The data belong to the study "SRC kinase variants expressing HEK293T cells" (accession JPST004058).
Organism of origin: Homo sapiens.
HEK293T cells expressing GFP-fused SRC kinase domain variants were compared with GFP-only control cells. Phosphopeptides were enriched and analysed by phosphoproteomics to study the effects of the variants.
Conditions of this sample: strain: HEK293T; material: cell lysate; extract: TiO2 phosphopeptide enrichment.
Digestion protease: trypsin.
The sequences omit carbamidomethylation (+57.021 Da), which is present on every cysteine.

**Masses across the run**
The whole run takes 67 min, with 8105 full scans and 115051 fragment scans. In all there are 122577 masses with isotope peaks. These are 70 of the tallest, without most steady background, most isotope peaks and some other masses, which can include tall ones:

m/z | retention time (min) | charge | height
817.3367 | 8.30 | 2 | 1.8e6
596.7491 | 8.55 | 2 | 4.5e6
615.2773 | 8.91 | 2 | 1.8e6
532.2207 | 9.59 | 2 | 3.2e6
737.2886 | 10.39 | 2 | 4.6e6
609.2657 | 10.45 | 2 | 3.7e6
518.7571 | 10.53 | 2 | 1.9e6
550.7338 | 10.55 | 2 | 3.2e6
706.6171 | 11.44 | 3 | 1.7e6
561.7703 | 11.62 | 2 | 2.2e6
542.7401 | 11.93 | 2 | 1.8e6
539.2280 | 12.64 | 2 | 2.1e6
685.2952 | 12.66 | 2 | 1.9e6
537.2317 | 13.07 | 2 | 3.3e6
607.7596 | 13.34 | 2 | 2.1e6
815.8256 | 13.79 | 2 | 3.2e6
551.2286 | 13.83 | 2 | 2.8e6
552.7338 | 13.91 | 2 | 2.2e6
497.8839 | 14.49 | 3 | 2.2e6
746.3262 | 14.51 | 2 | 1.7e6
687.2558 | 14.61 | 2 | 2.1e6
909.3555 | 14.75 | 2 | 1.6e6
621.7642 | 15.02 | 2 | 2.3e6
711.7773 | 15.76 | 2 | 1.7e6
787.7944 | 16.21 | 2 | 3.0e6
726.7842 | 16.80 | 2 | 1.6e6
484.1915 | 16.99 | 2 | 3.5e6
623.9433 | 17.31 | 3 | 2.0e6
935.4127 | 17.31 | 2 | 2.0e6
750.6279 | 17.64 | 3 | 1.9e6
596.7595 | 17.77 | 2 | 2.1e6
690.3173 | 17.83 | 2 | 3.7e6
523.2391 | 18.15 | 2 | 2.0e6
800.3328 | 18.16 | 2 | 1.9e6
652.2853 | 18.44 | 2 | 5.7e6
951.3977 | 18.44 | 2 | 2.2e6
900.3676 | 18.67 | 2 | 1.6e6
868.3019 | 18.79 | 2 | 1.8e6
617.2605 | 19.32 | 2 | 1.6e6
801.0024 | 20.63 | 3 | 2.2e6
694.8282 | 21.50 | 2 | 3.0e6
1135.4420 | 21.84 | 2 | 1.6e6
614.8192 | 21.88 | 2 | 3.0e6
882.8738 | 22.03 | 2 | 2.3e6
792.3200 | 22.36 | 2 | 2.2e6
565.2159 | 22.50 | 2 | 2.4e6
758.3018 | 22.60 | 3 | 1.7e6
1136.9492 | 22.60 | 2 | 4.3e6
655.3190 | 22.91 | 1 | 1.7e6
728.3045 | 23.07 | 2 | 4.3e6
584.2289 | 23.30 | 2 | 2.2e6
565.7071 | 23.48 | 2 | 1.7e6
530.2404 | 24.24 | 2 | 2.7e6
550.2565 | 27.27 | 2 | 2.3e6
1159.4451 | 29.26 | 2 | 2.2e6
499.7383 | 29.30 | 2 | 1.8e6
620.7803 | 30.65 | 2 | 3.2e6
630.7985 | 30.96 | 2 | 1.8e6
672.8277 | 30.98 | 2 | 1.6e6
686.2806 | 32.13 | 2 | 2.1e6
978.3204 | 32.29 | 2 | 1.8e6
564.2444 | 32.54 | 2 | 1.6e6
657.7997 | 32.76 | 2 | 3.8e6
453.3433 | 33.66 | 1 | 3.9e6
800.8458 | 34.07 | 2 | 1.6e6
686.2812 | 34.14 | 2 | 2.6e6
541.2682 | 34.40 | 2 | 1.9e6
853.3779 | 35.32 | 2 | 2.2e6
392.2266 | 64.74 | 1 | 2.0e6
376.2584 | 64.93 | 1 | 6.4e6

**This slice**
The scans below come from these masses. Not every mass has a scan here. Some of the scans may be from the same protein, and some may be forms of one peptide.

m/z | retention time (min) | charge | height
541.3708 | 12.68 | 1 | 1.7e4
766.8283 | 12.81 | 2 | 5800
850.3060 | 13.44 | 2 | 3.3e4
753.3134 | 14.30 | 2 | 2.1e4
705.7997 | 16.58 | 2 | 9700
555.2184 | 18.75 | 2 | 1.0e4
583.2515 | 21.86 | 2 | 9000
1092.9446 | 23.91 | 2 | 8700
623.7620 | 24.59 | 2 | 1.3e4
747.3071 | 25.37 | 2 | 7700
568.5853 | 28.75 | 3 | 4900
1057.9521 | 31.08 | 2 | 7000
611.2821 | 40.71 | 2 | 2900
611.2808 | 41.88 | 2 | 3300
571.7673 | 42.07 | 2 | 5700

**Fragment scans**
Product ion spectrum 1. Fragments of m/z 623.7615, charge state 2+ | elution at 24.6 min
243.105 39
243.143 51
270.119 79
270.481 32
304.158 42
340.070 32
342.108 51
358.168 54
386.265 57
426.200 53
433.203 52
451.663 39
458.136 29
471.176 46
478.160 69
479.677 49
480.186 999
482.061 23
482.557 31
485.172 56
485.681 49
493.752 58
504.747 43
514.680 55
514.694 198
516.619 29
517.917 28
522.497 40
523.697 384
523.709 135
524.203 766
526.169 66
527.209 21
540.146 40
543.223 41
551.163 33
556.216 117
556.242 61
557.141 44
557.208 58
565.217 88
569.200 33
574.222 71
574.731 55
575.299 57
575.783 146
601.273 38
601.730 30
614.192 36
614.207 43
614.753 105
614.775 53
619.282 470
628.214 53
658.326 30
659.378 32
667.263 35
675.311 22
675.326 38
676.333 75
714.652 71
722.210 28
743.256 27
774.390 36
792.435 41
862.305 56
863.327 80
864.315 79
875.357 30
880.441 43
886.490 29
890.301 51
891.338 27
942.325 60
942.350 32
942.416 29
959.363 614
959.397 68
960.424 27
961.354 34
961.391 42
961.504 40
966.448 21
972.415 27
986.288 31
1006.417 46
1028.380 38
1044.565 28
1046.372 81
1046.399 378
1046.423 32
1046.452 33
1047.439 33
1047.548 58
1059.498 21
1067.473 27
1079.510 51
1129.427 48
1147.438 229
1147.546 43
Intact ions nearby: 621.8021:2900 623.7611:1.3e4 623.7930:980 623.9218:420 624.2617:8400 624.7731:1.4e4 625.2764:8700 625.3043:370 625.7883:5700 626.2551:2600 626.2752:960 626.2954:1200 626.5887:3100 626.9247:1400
Peak labels: y2 304.158 | y3 433.203 | y4 619.282 | y5 862.305 | y6 959.363 | y6^2 480.186 | y7 1046.399 | y7^2 523.697 | y8 1147.438 | y8^2 574.222 | y4-H2O 601.273 | y6-NH3 942.350 | y6-H2O^2 471.176 | y7-H2O 1028.380 | y7-H2O^2 514.694 | y8-H2O 1129.427 | y8-H2O^2 565.217 | precursor-H2O^2 614.753
Sequence: VTSPY[+79.9663]WEER
Est. probability: 0.99
Alternatives: none in contention
From: Ubiquitin carboxyl-terminal hydrolase CYLD (CYLD, Q9NQC7)

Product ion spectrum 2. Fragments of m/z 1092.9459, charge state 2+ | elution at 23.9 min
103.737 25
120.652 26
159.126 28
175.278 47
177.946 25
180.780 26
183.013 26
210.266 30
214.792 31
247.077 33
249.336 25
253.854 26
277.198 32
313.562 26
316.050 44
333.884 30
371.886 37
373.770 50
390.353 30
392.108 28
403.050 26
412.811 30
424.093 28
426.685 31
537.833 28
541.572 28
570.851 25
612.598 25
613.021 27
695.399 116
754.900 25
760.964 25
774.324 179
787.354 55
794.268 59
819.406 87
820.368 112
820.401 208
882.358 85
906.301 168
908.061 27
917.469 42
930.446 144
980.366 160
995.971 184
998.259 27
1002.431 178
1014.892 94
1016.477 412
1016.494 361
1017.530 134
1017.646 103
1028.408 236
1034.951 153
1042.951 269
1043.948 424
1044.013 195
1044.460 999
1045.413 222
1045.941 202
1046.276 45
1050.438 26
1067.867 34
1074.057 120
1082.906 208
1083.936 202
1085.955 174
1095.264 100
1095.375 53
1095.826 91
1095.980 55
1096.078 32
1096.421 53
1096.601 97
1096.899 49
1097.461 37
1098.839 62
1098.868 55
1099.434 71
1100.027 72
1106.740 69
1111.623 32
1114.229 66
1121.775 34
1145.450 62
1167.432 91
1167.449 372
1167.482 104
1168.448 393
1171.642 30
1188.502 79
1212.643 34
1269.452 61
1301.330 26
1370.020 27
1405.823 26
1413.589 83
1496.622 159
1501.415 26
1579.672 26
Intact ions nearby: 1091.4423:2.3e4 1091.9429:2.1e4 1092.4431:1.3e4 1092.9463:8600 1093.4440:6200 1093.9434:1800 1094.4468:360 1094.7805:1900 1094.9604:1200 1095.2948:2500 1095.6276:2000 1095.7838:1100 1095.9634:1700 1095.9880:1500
Peak labels: y5 774.324 | y7 1002.431 | y9 1188.502 | y15^2 1014.892 | b6 882.358 | y8-H2O 1099.434 | b7-NH3 980.366 | precursor-H3PO4^2 1043.948 | precursor-H2O^2 1083.936
Sequence: RRPY[+79.9663]NDDADIDY[+79.9663]INER
Est. probability: 0.90
Alternatives: none in contention
From: Pre-mRNA-splicing factor SYF2 (SYF2, O95926)

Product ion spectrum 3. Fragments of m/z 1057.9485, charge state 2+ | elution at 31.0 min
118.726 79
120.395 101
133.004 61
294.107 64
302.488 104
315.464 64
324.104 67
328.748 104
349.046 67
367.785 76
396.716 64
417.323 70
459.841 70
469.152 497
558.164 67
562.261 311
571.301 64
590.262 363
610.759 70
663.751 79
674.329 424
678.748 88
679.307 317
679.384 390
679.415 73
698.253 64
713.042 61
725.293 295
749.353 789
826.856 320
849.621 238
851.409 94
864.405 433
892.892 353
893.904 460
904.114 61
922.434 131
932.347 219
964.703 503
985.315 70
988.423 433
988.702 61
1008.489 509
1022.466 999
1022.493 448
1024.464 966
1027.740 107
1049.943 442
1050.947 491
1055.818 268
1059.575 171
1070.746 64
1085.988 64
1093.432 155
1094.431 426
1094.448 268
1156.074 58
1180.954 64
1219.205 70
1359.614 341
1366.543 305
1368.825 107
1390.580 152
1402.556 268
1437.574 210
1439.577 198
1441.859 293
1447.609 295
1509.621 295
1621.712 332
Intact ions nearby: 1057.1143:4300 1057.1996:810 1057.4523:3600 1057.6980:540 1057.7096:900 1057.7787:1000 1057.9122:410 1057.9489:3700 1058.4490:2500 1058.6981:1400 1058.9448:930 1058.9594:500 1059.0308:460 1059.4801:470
Peak labels: y6 725.293 | y9 1022.466 | y11 1366.543 | y12 1437.574 | y14 1621.712 | y15^2 892.892 | b8 749.353 | b10 1093.432 | b13 1390.580 | b14 1447.609
Sequence: GSEGYLAATY[+79.9663]PTVGQTS[+79.9663]PR
Est. probability: 0.70
Alternatives: GSEGYLAATY[+79.9663]PTVGQT[+79.9663]SPR (prob. 0.15)
Too few site-determining ions to place the modification firmly.
From: Neurofibromin (NF1, P21359)

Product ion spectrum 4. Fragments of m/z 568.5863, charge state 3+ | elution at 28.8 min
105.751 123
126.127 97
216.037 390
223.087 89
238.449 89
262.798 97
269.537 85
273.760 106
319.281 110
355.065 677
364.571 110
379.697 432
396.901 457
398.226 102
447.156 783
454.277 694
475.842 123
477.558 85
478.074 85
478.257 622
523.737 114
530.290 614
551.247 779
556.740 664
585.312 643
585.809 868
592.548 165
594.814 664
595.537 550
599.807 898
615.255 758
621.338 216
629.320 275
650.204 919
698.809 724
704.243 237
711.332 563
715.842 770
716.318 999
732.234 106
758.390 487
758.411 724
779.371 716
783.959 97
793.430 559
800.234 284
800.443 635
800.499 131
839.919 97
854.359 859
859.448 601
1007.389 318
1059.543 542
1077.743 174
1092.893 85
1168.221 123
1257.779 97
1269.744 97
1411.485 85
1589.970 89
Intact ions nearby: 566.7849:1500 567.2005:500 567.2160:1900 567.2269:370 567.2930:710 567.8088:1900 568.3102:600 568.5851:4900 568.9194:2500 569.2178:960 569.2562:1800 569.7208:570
Peak labels: y5 621.338 | y6 758.390 | y6^2 379.697 | y7 859.448 | y9 1059.543 | y9^2 530.290 | y11^3 477.558 | b6 732.234 | y8-NH3^2 478.257 | y10-H2O^2 585.312 | y10-NH3^2 585.809
Sequence: DSAY[+79.9663]QSITHYRPVS
Est. probability: 0.55
Alternatives: DS[+79.9663]AYQSITHYRPVS (prob. 0.10)
Too few site-determining ions to place the modification firmly.
From: Emerin (EMD, P50402), if the peptide is right

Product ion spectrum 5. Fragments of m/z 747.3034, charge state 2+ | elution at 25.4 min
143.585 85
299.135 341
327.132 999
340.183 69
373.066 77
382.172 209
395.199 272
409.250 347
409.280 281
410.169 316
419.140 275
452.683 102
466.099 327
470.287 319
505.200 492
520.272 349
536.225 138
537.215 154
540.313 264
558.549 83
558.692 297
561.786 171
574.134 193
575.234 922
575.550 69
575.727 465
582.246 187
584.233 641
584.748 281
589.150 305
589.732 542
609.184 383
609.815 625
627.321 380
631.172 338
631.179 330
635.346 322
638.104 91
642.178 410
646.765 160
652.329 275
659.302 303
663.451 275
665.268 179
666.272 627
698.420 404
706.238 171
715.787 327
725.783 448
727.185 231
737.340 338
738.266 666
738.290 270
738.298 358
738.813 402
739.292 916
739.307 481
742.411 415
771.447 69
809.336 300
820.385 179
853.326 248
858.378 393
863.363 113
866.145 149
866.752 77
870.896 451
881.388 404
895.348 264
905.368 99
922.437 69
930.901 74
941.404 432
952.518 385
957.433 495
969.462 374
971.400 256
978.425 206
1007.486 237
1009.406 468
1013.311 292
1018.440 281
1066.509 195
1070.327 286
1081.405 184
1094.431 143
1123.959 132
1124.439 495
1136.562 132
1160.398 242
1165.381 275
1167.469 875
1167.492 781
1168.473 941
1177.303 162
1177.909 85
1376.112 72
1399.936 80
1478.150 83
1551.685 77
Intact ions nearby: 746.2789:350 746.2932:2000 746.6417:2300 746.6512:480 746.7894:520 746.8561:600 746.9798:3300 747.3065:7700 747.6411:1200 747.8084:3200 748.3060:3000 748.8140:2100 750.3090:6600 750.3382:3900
Peak labels: y3 409.250 | y5 652.329 | y6 895.348 | y7 1009.406 | y7^2 505.200 | y9 1167.469 | y9^2 584.233 | b2 327.132 | y4-NH3 520.272 | y9-H2O^2 575.234 | y9-NH3^2 575.727 | b3-H2O 410.169 | a2 299.135 | precursor-H2O^2 738.298 | y9 isotope 1168.473
Sequence: YYTGNY[+79.9663]DQYVK
Est. probability: 0.99
Alternatives: none in contention
From: ATP-binding cassette sub-family F member 2 (ABCF2, Q9UG63)

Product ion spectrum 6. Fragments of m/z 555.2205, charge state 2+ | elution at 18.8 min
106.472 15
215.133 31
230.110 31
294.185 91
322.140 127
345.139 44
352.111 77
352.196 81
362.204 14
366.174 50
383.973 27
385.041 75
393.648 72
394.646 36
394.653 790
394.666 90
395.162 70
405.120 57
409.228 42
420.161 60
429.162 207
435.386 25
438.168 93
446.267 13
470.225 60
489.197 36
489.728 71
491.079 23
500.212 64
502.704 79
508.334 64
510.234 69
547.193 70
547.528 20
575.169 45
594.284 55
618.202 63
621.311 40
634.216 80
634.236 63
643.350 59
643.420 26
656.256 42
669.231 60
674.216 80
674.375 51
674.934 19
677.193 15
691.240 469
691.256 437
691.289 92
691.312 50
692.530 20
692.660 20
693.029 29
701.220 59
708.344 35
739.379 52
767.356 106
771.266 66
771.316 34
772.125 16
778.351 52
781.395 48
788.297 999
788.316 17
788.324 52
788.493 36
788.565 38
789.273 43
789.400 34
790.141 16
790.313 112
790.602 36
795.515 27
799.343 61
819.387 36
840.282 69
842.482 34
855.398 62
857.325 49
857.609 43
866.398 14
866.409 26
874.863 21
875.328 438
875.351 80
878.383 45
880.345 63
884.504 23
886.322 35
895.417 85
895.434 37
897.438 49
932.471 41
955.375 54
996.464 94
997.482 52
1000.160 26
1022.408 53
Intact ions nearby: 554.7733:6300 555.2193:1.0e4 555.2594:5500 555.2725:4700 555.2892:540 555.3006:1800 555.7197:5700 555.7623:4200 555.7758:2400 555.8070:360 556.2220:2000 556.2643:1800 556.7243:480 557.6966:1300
Peak labels: y3 547.193 | y4 634.216 | y5 691.240 | y6 788.297 | y6^2 394.653 | y7 875.328 | y7^2 438.168 | y8 1022.408 | b3 322.140 | y5-NH3 674.216 | y6-NH3 771.266 | y7-H2O 857.325 | y7-H2O^2 429.162 | y8-H2O^2 502.704
Sequence: SFSPGSY[+79.9663]ER
Est. probability: 0.99
Alternatives: none in contention
From: Neurofibromin (NF1, P21359)

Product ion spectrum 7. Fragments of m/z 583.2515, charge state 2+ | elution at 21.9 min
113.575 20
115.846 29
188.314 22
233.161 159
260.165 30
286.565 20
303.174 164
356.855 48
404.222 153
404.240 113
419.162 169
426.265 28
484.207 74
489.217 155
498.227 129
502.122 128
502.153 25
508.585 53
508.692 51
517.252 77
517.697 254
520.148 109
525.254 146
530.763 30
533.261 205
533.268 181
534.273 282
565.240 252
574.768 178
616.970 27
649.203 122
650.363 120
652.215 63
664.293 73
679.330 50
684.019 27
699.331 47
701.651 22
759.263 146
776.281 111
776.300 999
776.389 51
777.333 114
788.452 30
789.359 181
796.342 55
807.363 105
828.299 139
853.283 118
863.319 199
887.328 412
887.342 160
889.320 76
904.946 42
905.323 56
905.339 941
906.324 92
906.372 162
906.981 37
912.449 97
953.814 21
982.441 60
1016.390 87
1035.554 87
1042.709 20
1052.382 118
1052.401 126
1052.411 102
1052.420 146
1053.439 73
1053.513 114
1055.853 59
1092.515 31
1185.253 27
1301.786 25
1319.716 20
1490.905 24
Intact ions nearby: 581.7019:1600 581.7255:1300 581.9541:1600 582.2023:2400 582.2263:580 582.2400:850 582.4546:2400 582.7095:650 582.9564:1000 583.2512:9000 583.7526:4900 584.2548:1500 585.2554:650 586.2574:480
Peak labels: y2 303.174 | y3 404.222 | y4 533.268 | y5 776.300 | y6 905.339 | y7 1052.411 | b6 863.319 | y5-NH3 759.263 | y6-H2O 887.328 | y7-H2O^2 517.697 | a2 233.161 | EY[+79.9663]E internal 502.122 | FEY[+79.9663] internal 520.148
Sequence: IFEY[+79.9663]ETQR
Est. probability: 0.99
Alternatives: none in contention
From: Emerin (EMD, P50402)

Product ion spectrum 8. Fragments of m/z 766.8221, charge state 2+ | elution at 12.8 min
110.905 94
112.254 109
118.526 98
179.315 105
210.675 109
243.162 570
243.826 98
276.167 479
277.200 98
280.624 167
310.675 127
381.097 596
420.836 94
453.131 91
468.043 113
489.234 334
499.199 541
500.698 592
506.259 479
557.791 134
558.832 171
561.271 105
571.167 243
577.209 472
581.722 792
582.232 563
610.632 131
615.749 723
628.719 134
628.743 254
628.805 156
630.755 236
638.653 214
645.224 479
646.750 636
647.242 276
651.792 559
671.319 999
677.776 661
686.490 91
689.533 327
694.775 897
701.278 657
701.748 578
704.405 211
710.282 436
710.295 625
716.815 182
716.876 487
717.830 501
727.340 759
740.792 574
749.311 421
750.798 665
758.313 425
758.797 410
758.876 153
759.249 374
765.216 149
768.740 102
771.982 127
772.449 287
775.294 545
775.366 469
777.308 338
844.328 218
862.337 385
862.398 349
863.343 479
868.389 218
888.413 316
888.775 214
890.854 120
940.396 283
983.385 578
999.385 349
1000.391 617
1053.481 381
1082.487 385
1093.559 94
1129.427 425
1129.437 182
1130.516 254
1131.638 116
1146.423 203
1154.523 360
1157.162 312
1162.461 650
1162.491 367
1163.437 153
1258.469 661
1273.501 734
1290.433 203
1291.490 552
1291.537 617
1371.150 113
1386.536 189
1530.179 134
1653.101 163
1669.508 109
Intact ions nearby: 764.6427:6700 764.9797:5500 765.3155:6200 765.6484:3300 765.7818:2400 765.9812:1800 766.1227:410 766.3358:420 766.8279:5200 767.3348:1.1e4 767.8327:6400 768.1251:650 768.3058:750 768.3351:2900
Peak labels: y4 647.242 | y5 775.294 | y6 862.337 | y7 999.385 | y8 1162.461 | y8^2 581.722 | y9 1291.490 | y10^2 710.282 | b5 671.319 | b8 1129.437 | b10 1386.536 | y6-H2O 844.328 | y9-H2O 1273.501 | y10-H2O^2 701.278 | b7-H2O 868.389 | precursor-H3PO4^2 717.830 | precursor-NH3^2 758.313
Sequence: LQEYHSQY[+79.9663]QEK
Est. probability: 0.99
Alternatives: none in contention
From: Phosphatidylinositol 3-kinase regulatory subunit gamma (PIK3R3, Q92569)

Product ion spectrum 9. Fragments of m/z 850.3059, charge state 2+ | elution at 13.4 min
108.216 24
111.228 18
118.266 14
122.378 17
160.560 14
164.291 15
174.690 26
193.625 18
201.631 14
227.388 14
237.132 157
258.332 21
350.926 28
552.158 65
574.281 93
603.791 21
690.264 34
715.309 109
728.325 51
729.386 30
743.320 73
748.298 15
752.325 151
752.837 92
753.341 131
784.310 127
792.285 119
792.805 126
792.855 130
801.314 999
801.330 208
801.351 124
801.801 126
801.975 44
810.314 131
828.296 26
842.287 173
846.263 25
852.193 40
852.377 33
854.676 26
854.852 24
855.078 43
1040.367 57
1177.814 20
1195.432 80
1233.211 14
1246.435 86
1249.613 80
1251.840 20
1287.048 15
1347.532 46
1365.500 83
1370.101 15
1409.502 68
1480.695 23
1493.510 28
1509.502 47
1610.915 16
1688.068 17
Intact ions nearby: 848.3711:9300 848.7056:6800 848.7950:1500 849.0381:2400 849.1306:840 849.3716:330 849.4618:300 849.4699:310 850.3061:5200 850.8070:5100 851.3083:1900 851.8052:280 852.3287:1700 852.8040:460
Peak labels: y6 728.325 | y10 1195.432 | b2 237.132 | b6 690.264 | y12-H3PO4 1365.500 | precursor-H3PO4^2 801.314
Sequence: HVTS[+79.9663]NAS[+79.9663]DSESSYR
Est. probability: 0.50
Alternatives: HVT[+79.9663]SNAS[+79.9663]DSESSYR (prob. 0.20); HVTS[+79.9663]NASDSESSY[+79.9663]R (prob. 0.10)
Too few site-determining ions to place the modification firmly.
From: Isoform 2 of Disks large homolog 1 (DLG1, Q12959-2) (or a close relative), if the peptide is right

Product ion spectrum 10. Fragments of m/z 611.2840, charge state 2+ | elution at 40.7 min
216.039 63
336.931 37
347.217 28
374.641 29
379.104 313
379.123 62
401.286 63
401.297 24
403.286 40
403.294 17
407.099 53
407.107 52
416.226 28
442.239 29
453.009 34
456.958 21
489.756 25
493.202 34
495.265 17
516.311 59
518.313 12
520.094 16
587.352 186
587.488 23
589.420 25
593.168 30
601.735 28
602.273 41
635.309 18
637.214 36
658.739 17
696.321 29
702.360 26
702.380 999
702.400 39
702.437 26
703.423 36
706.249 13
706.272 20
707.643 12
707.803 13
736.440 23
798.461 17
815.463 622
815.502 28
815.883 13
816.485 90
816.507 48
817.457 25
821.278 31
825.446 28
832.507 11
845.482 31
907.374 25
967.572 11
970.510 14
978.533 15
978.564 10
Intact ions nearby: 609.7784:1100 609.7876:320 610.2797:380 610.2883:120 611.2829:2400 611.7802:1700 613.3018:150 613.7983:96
Peak labels: y3 401.286 | y4 516.311 | y5 587.352 | y6 702.380 | y7 815.463 | y8 978.533 | b2 407.099 | b5 706.249 | b6 821.278 | a1 216.039 | a2 379.104 | precursor-H2O^2 602.273
Sequence: Y[+79.9663]YIDADLLR
Est. probability: 0.70
Alternatives: YY[+79.9663]IDADLLR (prob. 0.30)
Too few site-determining ions to place the modification firmly.
From: Nucleoporin p54 (NUP54, Q7Z3B4)

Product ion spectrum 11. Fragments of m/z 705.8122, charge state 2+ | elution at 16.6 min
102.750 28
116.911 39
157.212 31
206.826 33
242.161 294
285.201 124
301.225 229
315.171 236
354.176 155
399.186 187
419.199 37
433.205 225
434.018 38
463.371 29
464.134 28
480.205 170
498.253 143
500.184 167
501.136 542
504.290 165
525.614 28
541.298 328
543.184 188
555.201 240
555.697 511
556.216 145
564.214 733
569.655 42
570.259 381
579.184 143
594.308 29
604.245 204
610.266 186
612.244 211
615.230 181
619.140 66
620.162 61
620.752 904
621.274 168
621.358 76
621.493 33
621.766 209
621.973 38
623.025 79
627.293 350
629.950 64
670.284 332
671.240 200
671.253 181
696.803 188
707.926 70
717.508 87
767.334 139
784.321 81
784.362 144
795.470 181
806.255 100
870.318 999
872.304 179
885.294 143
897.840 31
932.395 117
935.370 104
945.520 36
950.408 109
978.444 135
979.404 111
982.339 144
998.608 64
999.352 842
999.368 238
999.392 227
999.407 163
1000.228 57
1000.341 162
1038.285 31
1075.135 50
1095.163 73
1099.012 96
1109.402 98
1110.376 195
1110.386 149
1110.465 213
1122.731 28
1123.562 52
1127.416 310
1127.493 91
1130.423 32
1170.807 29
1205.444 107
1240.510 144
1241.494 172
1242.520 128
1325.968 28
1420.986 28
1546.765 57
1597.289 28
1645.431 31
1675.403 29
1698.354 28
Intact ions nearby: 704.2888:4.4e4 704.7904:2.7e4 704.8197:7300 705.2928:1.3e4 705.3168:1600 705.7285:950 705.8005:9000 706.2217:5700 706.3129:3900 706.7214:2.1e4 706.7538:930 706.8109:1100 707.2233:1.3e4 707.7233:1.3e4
Peak labels: y3 433.205 | y4 570.259 | y5 627.293 | y6 870.318 | y7 999.352 | y7^2 500.184 | y8 1127.416 | y8^2 564.214 | y9 1240.510 | y9^2 620.752 | y10^2 670.284 | b5 541.298 | b6 784.321 | y5-NH3 610.266 | y7-NH3 982.339 | y8-H2O 1109.402 | y8-NH3 1110.386 | y8-H2O^2 555.201 | y8-NH3^2 555.697 | y9-NH3^2 612.244 | precursor-H2O^2 696.803 | QEY[+79.9663] internal 501.136
Sequence: AVLQEY[+79.9663]GHEER
Est. probability: 0.90
Alternatives: none in contention
From: E3 ubiquitin-protein ligase TRIM32 (TRIM32, Q13049)

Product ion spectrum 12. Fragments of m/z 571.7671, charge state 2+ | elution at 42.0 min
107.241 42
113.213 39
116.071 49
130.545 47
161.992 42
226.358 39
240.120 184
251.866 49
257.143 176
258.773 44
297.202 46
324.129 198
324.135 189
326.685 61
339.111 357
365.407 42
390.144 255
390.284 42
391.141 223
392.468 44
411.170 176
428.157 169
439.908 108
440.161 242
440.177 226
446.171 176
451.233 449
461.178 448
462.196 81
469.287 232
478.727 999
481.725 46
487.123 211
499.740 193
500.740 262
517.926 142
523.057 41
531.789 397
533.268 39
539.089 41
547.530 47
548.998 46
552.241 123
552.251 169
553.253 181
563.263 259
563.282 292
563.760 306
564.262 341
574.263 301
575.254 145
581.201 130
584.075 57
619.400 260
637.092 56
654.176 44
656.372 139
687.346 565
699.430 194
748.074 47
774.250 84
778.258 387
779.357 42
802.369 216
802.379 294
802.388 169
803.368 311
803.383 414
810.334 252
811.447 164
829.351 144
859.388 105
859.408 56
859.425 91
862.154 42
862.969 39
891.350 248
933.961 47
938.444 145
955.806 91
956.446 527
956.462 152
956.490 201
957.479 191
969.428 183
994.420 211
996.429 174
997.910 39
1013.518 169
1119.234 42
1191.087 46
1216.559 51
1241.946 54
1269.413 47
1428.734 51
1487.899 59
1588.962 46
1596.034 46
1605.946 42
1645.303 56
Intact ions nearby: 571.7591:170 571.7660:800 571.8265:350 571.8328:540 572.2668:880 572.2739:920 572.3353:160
Peak labels: y2 390.144 | y3 461.178 | y4 574.263 | y5 687.346 | y6 802.379 | y7 859.388 | y8 956.446 | y8^2 478.727 | b8 996.429 | y8-H2O 938.444 | LAY[+79.9663] internal 428.157
Sequence: WPGDILAY[+79.9663]K
Est. probability: 0.99
Alternatives: none in contention
From: ATP-binding cassette sub-family F member 2 (ABCF2, Q9UG63)

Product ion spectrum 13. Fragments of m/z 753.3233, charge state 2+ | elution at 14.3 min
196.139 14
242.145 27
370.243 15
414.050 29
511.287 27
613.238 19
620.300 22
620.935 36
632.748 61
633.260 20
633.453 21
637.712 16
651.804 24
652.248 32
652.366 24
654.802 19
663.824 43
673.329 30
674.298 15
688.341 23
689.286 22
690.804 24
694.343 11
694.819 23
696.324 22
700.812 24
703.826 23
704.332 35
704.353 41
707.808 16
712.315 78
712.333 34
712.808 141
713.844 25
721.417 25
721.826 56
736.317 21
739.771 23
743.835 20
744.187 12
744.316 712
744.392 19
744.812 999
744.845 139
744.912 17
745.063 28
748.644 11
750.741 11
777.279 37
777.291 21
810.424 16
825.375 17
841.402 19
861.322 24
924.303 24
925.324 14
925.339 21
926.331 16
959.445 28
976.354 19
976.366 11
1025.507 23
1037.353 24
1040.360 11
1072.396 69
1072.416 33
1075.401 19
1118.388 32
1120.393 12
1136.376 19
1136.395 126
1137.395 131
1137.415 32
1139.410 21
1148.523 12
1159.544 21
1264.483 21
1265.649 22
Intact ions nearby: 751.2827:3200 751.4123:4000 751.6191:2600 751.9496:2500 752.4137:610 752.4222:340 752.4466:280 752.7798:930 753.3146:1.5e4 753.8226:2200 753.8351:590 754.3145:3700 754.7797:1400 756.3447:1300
Peak labels: y5 777.279 | y6 924.303 | y8 1136.395 | y9 1264.483 | y9^2 632.748 | y10^2 689.286 | b2 242.145 | b3 370.243 | b8 959.445 | y8-CH4SO 1072.396 | y8-H2O 1118.388 | b6-NH3 712.333 | precursor-H3PO4^2 704.332 | precursor-H2O^2 744.316 | precursor-NH3^2 744.812 | y8 isotope 1137.395
Sequence: QIKPDM[+15.9949]ETY[+79.9663]ER
Est. probability: 0.99
Alternatives: none in contention
From: Pre-mRNA-splicing factor SYF2 (SYF2, O95926)

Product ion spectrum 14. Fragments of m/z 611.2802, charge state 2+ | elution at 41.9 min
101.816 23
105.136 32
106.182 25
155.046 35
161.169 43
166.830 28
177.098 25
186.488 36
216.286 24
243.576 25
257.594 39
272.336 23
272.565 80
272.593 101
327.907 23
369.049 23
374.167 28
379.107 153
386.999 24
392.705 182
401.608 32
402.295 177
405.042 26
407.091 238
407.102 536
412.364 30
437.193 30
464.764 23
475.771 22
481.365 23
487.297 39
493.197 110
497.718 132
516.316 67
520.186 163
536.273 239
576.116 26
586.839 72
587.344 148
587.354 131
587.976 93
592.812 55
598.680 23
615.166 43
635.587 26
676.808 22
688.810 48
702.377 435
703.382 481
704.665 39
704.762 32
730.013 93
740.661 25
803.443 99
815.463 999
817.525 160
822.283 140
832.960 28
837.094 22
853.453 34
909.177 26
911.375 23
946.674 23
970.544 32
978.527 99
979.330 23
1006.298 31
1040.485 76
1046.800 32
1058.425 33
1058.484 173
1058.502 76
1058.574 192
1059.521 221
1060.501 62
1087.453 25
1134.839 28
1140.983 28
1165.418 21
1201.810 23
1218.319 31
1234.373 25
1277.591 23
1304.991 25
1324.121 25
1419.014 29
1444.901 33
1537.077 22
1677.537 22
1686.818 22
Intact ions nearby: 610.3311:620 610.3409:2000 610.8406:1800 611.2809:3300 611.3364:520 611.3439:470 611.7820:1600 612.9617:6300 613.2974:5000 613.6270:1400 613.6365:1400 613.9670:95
Peak labels: y4 516.316 | y5 587.354 | y6 702.377 | y7 815.463 | b2 407.102 | b3 520.186 | y8-H2O 1040.485 | a2 379.107
Sequence: YY[+79.9663]IDADLLR
Est. probability: 0.95
Alternatives: none in contention
From: Nucleoporin p54 (NUP54, Q7Z3B4)

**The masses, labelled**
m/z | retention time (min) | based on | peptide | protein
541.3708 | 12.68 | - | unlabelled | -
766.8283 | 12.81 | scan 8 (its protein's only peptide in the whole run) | LQEYHSQY[+79.9663]QEK | PIK3R3 (rests on one peptide)
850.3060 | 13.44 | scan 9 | HVTS[+79.9663]NAS[+79.9663]DSESSYR (uncertain) | DLG1 (or a close relative), if the peptide is right
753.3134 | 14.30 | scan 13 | QIKPDM[+15.9949]ETY[+79.9663]ER | SYF2
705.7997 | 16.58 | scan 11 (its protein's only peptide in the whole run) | AVLQEY[+79.9663]GHEER | TRIM32 (rests on one peptide)
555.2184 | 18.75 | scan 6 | SFSPGSY[+79.9663]ER | NF1
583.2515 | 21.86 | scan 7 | IFEY[+79.9663]ETQR | EMD
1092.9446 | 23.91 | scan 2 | RRPY[+79.9663]NDDADIDY[+79.9663]INER | SYF2
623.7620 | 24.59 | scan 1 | VTSPY[+79.9663]WEER | CYLD
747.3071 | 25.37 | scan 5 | YYTGNY[+79.9663]DQYVK | ABCF2
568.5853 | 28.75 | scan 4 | DSAY[+79.9663]QSITHYRPVS (uncertain) | EMD, if the peptide is right
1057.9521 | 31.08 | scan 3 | GSEGYLAATY[+79.9663]PTVGQTS[+79.9663]PR (site uncertain) | NF1
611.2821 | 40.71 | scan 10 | Y[+79.9663]YIDADLLR (site uncertain) | NUP54
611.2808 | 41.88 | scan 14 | YY[+79.9663]IDADLLR | NUP54
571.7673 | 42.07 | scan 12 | WPGDILAY[+79.9663]K | ABCF2

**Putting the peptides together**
- Scans 2 and 13: 2 peptides of Pre-mRNA-splicing factor SYF2 (SYF2, O95926). These scans cover residues 141-151 and 199-214 of its 243 residues.
- Scans 3 and 6: 2 peptides of Neurofibromin (NF1, P21359). These scans cover residues 2186-2194 and 2499-2517 of its 2839 residues.
- Scans 5 and 12: 2 peptides of ATP-binding cassette sub-family F member 2 (ABCF2, Q9UG63). These scans cover residues 305-315 and 594-602 of its 623 residues.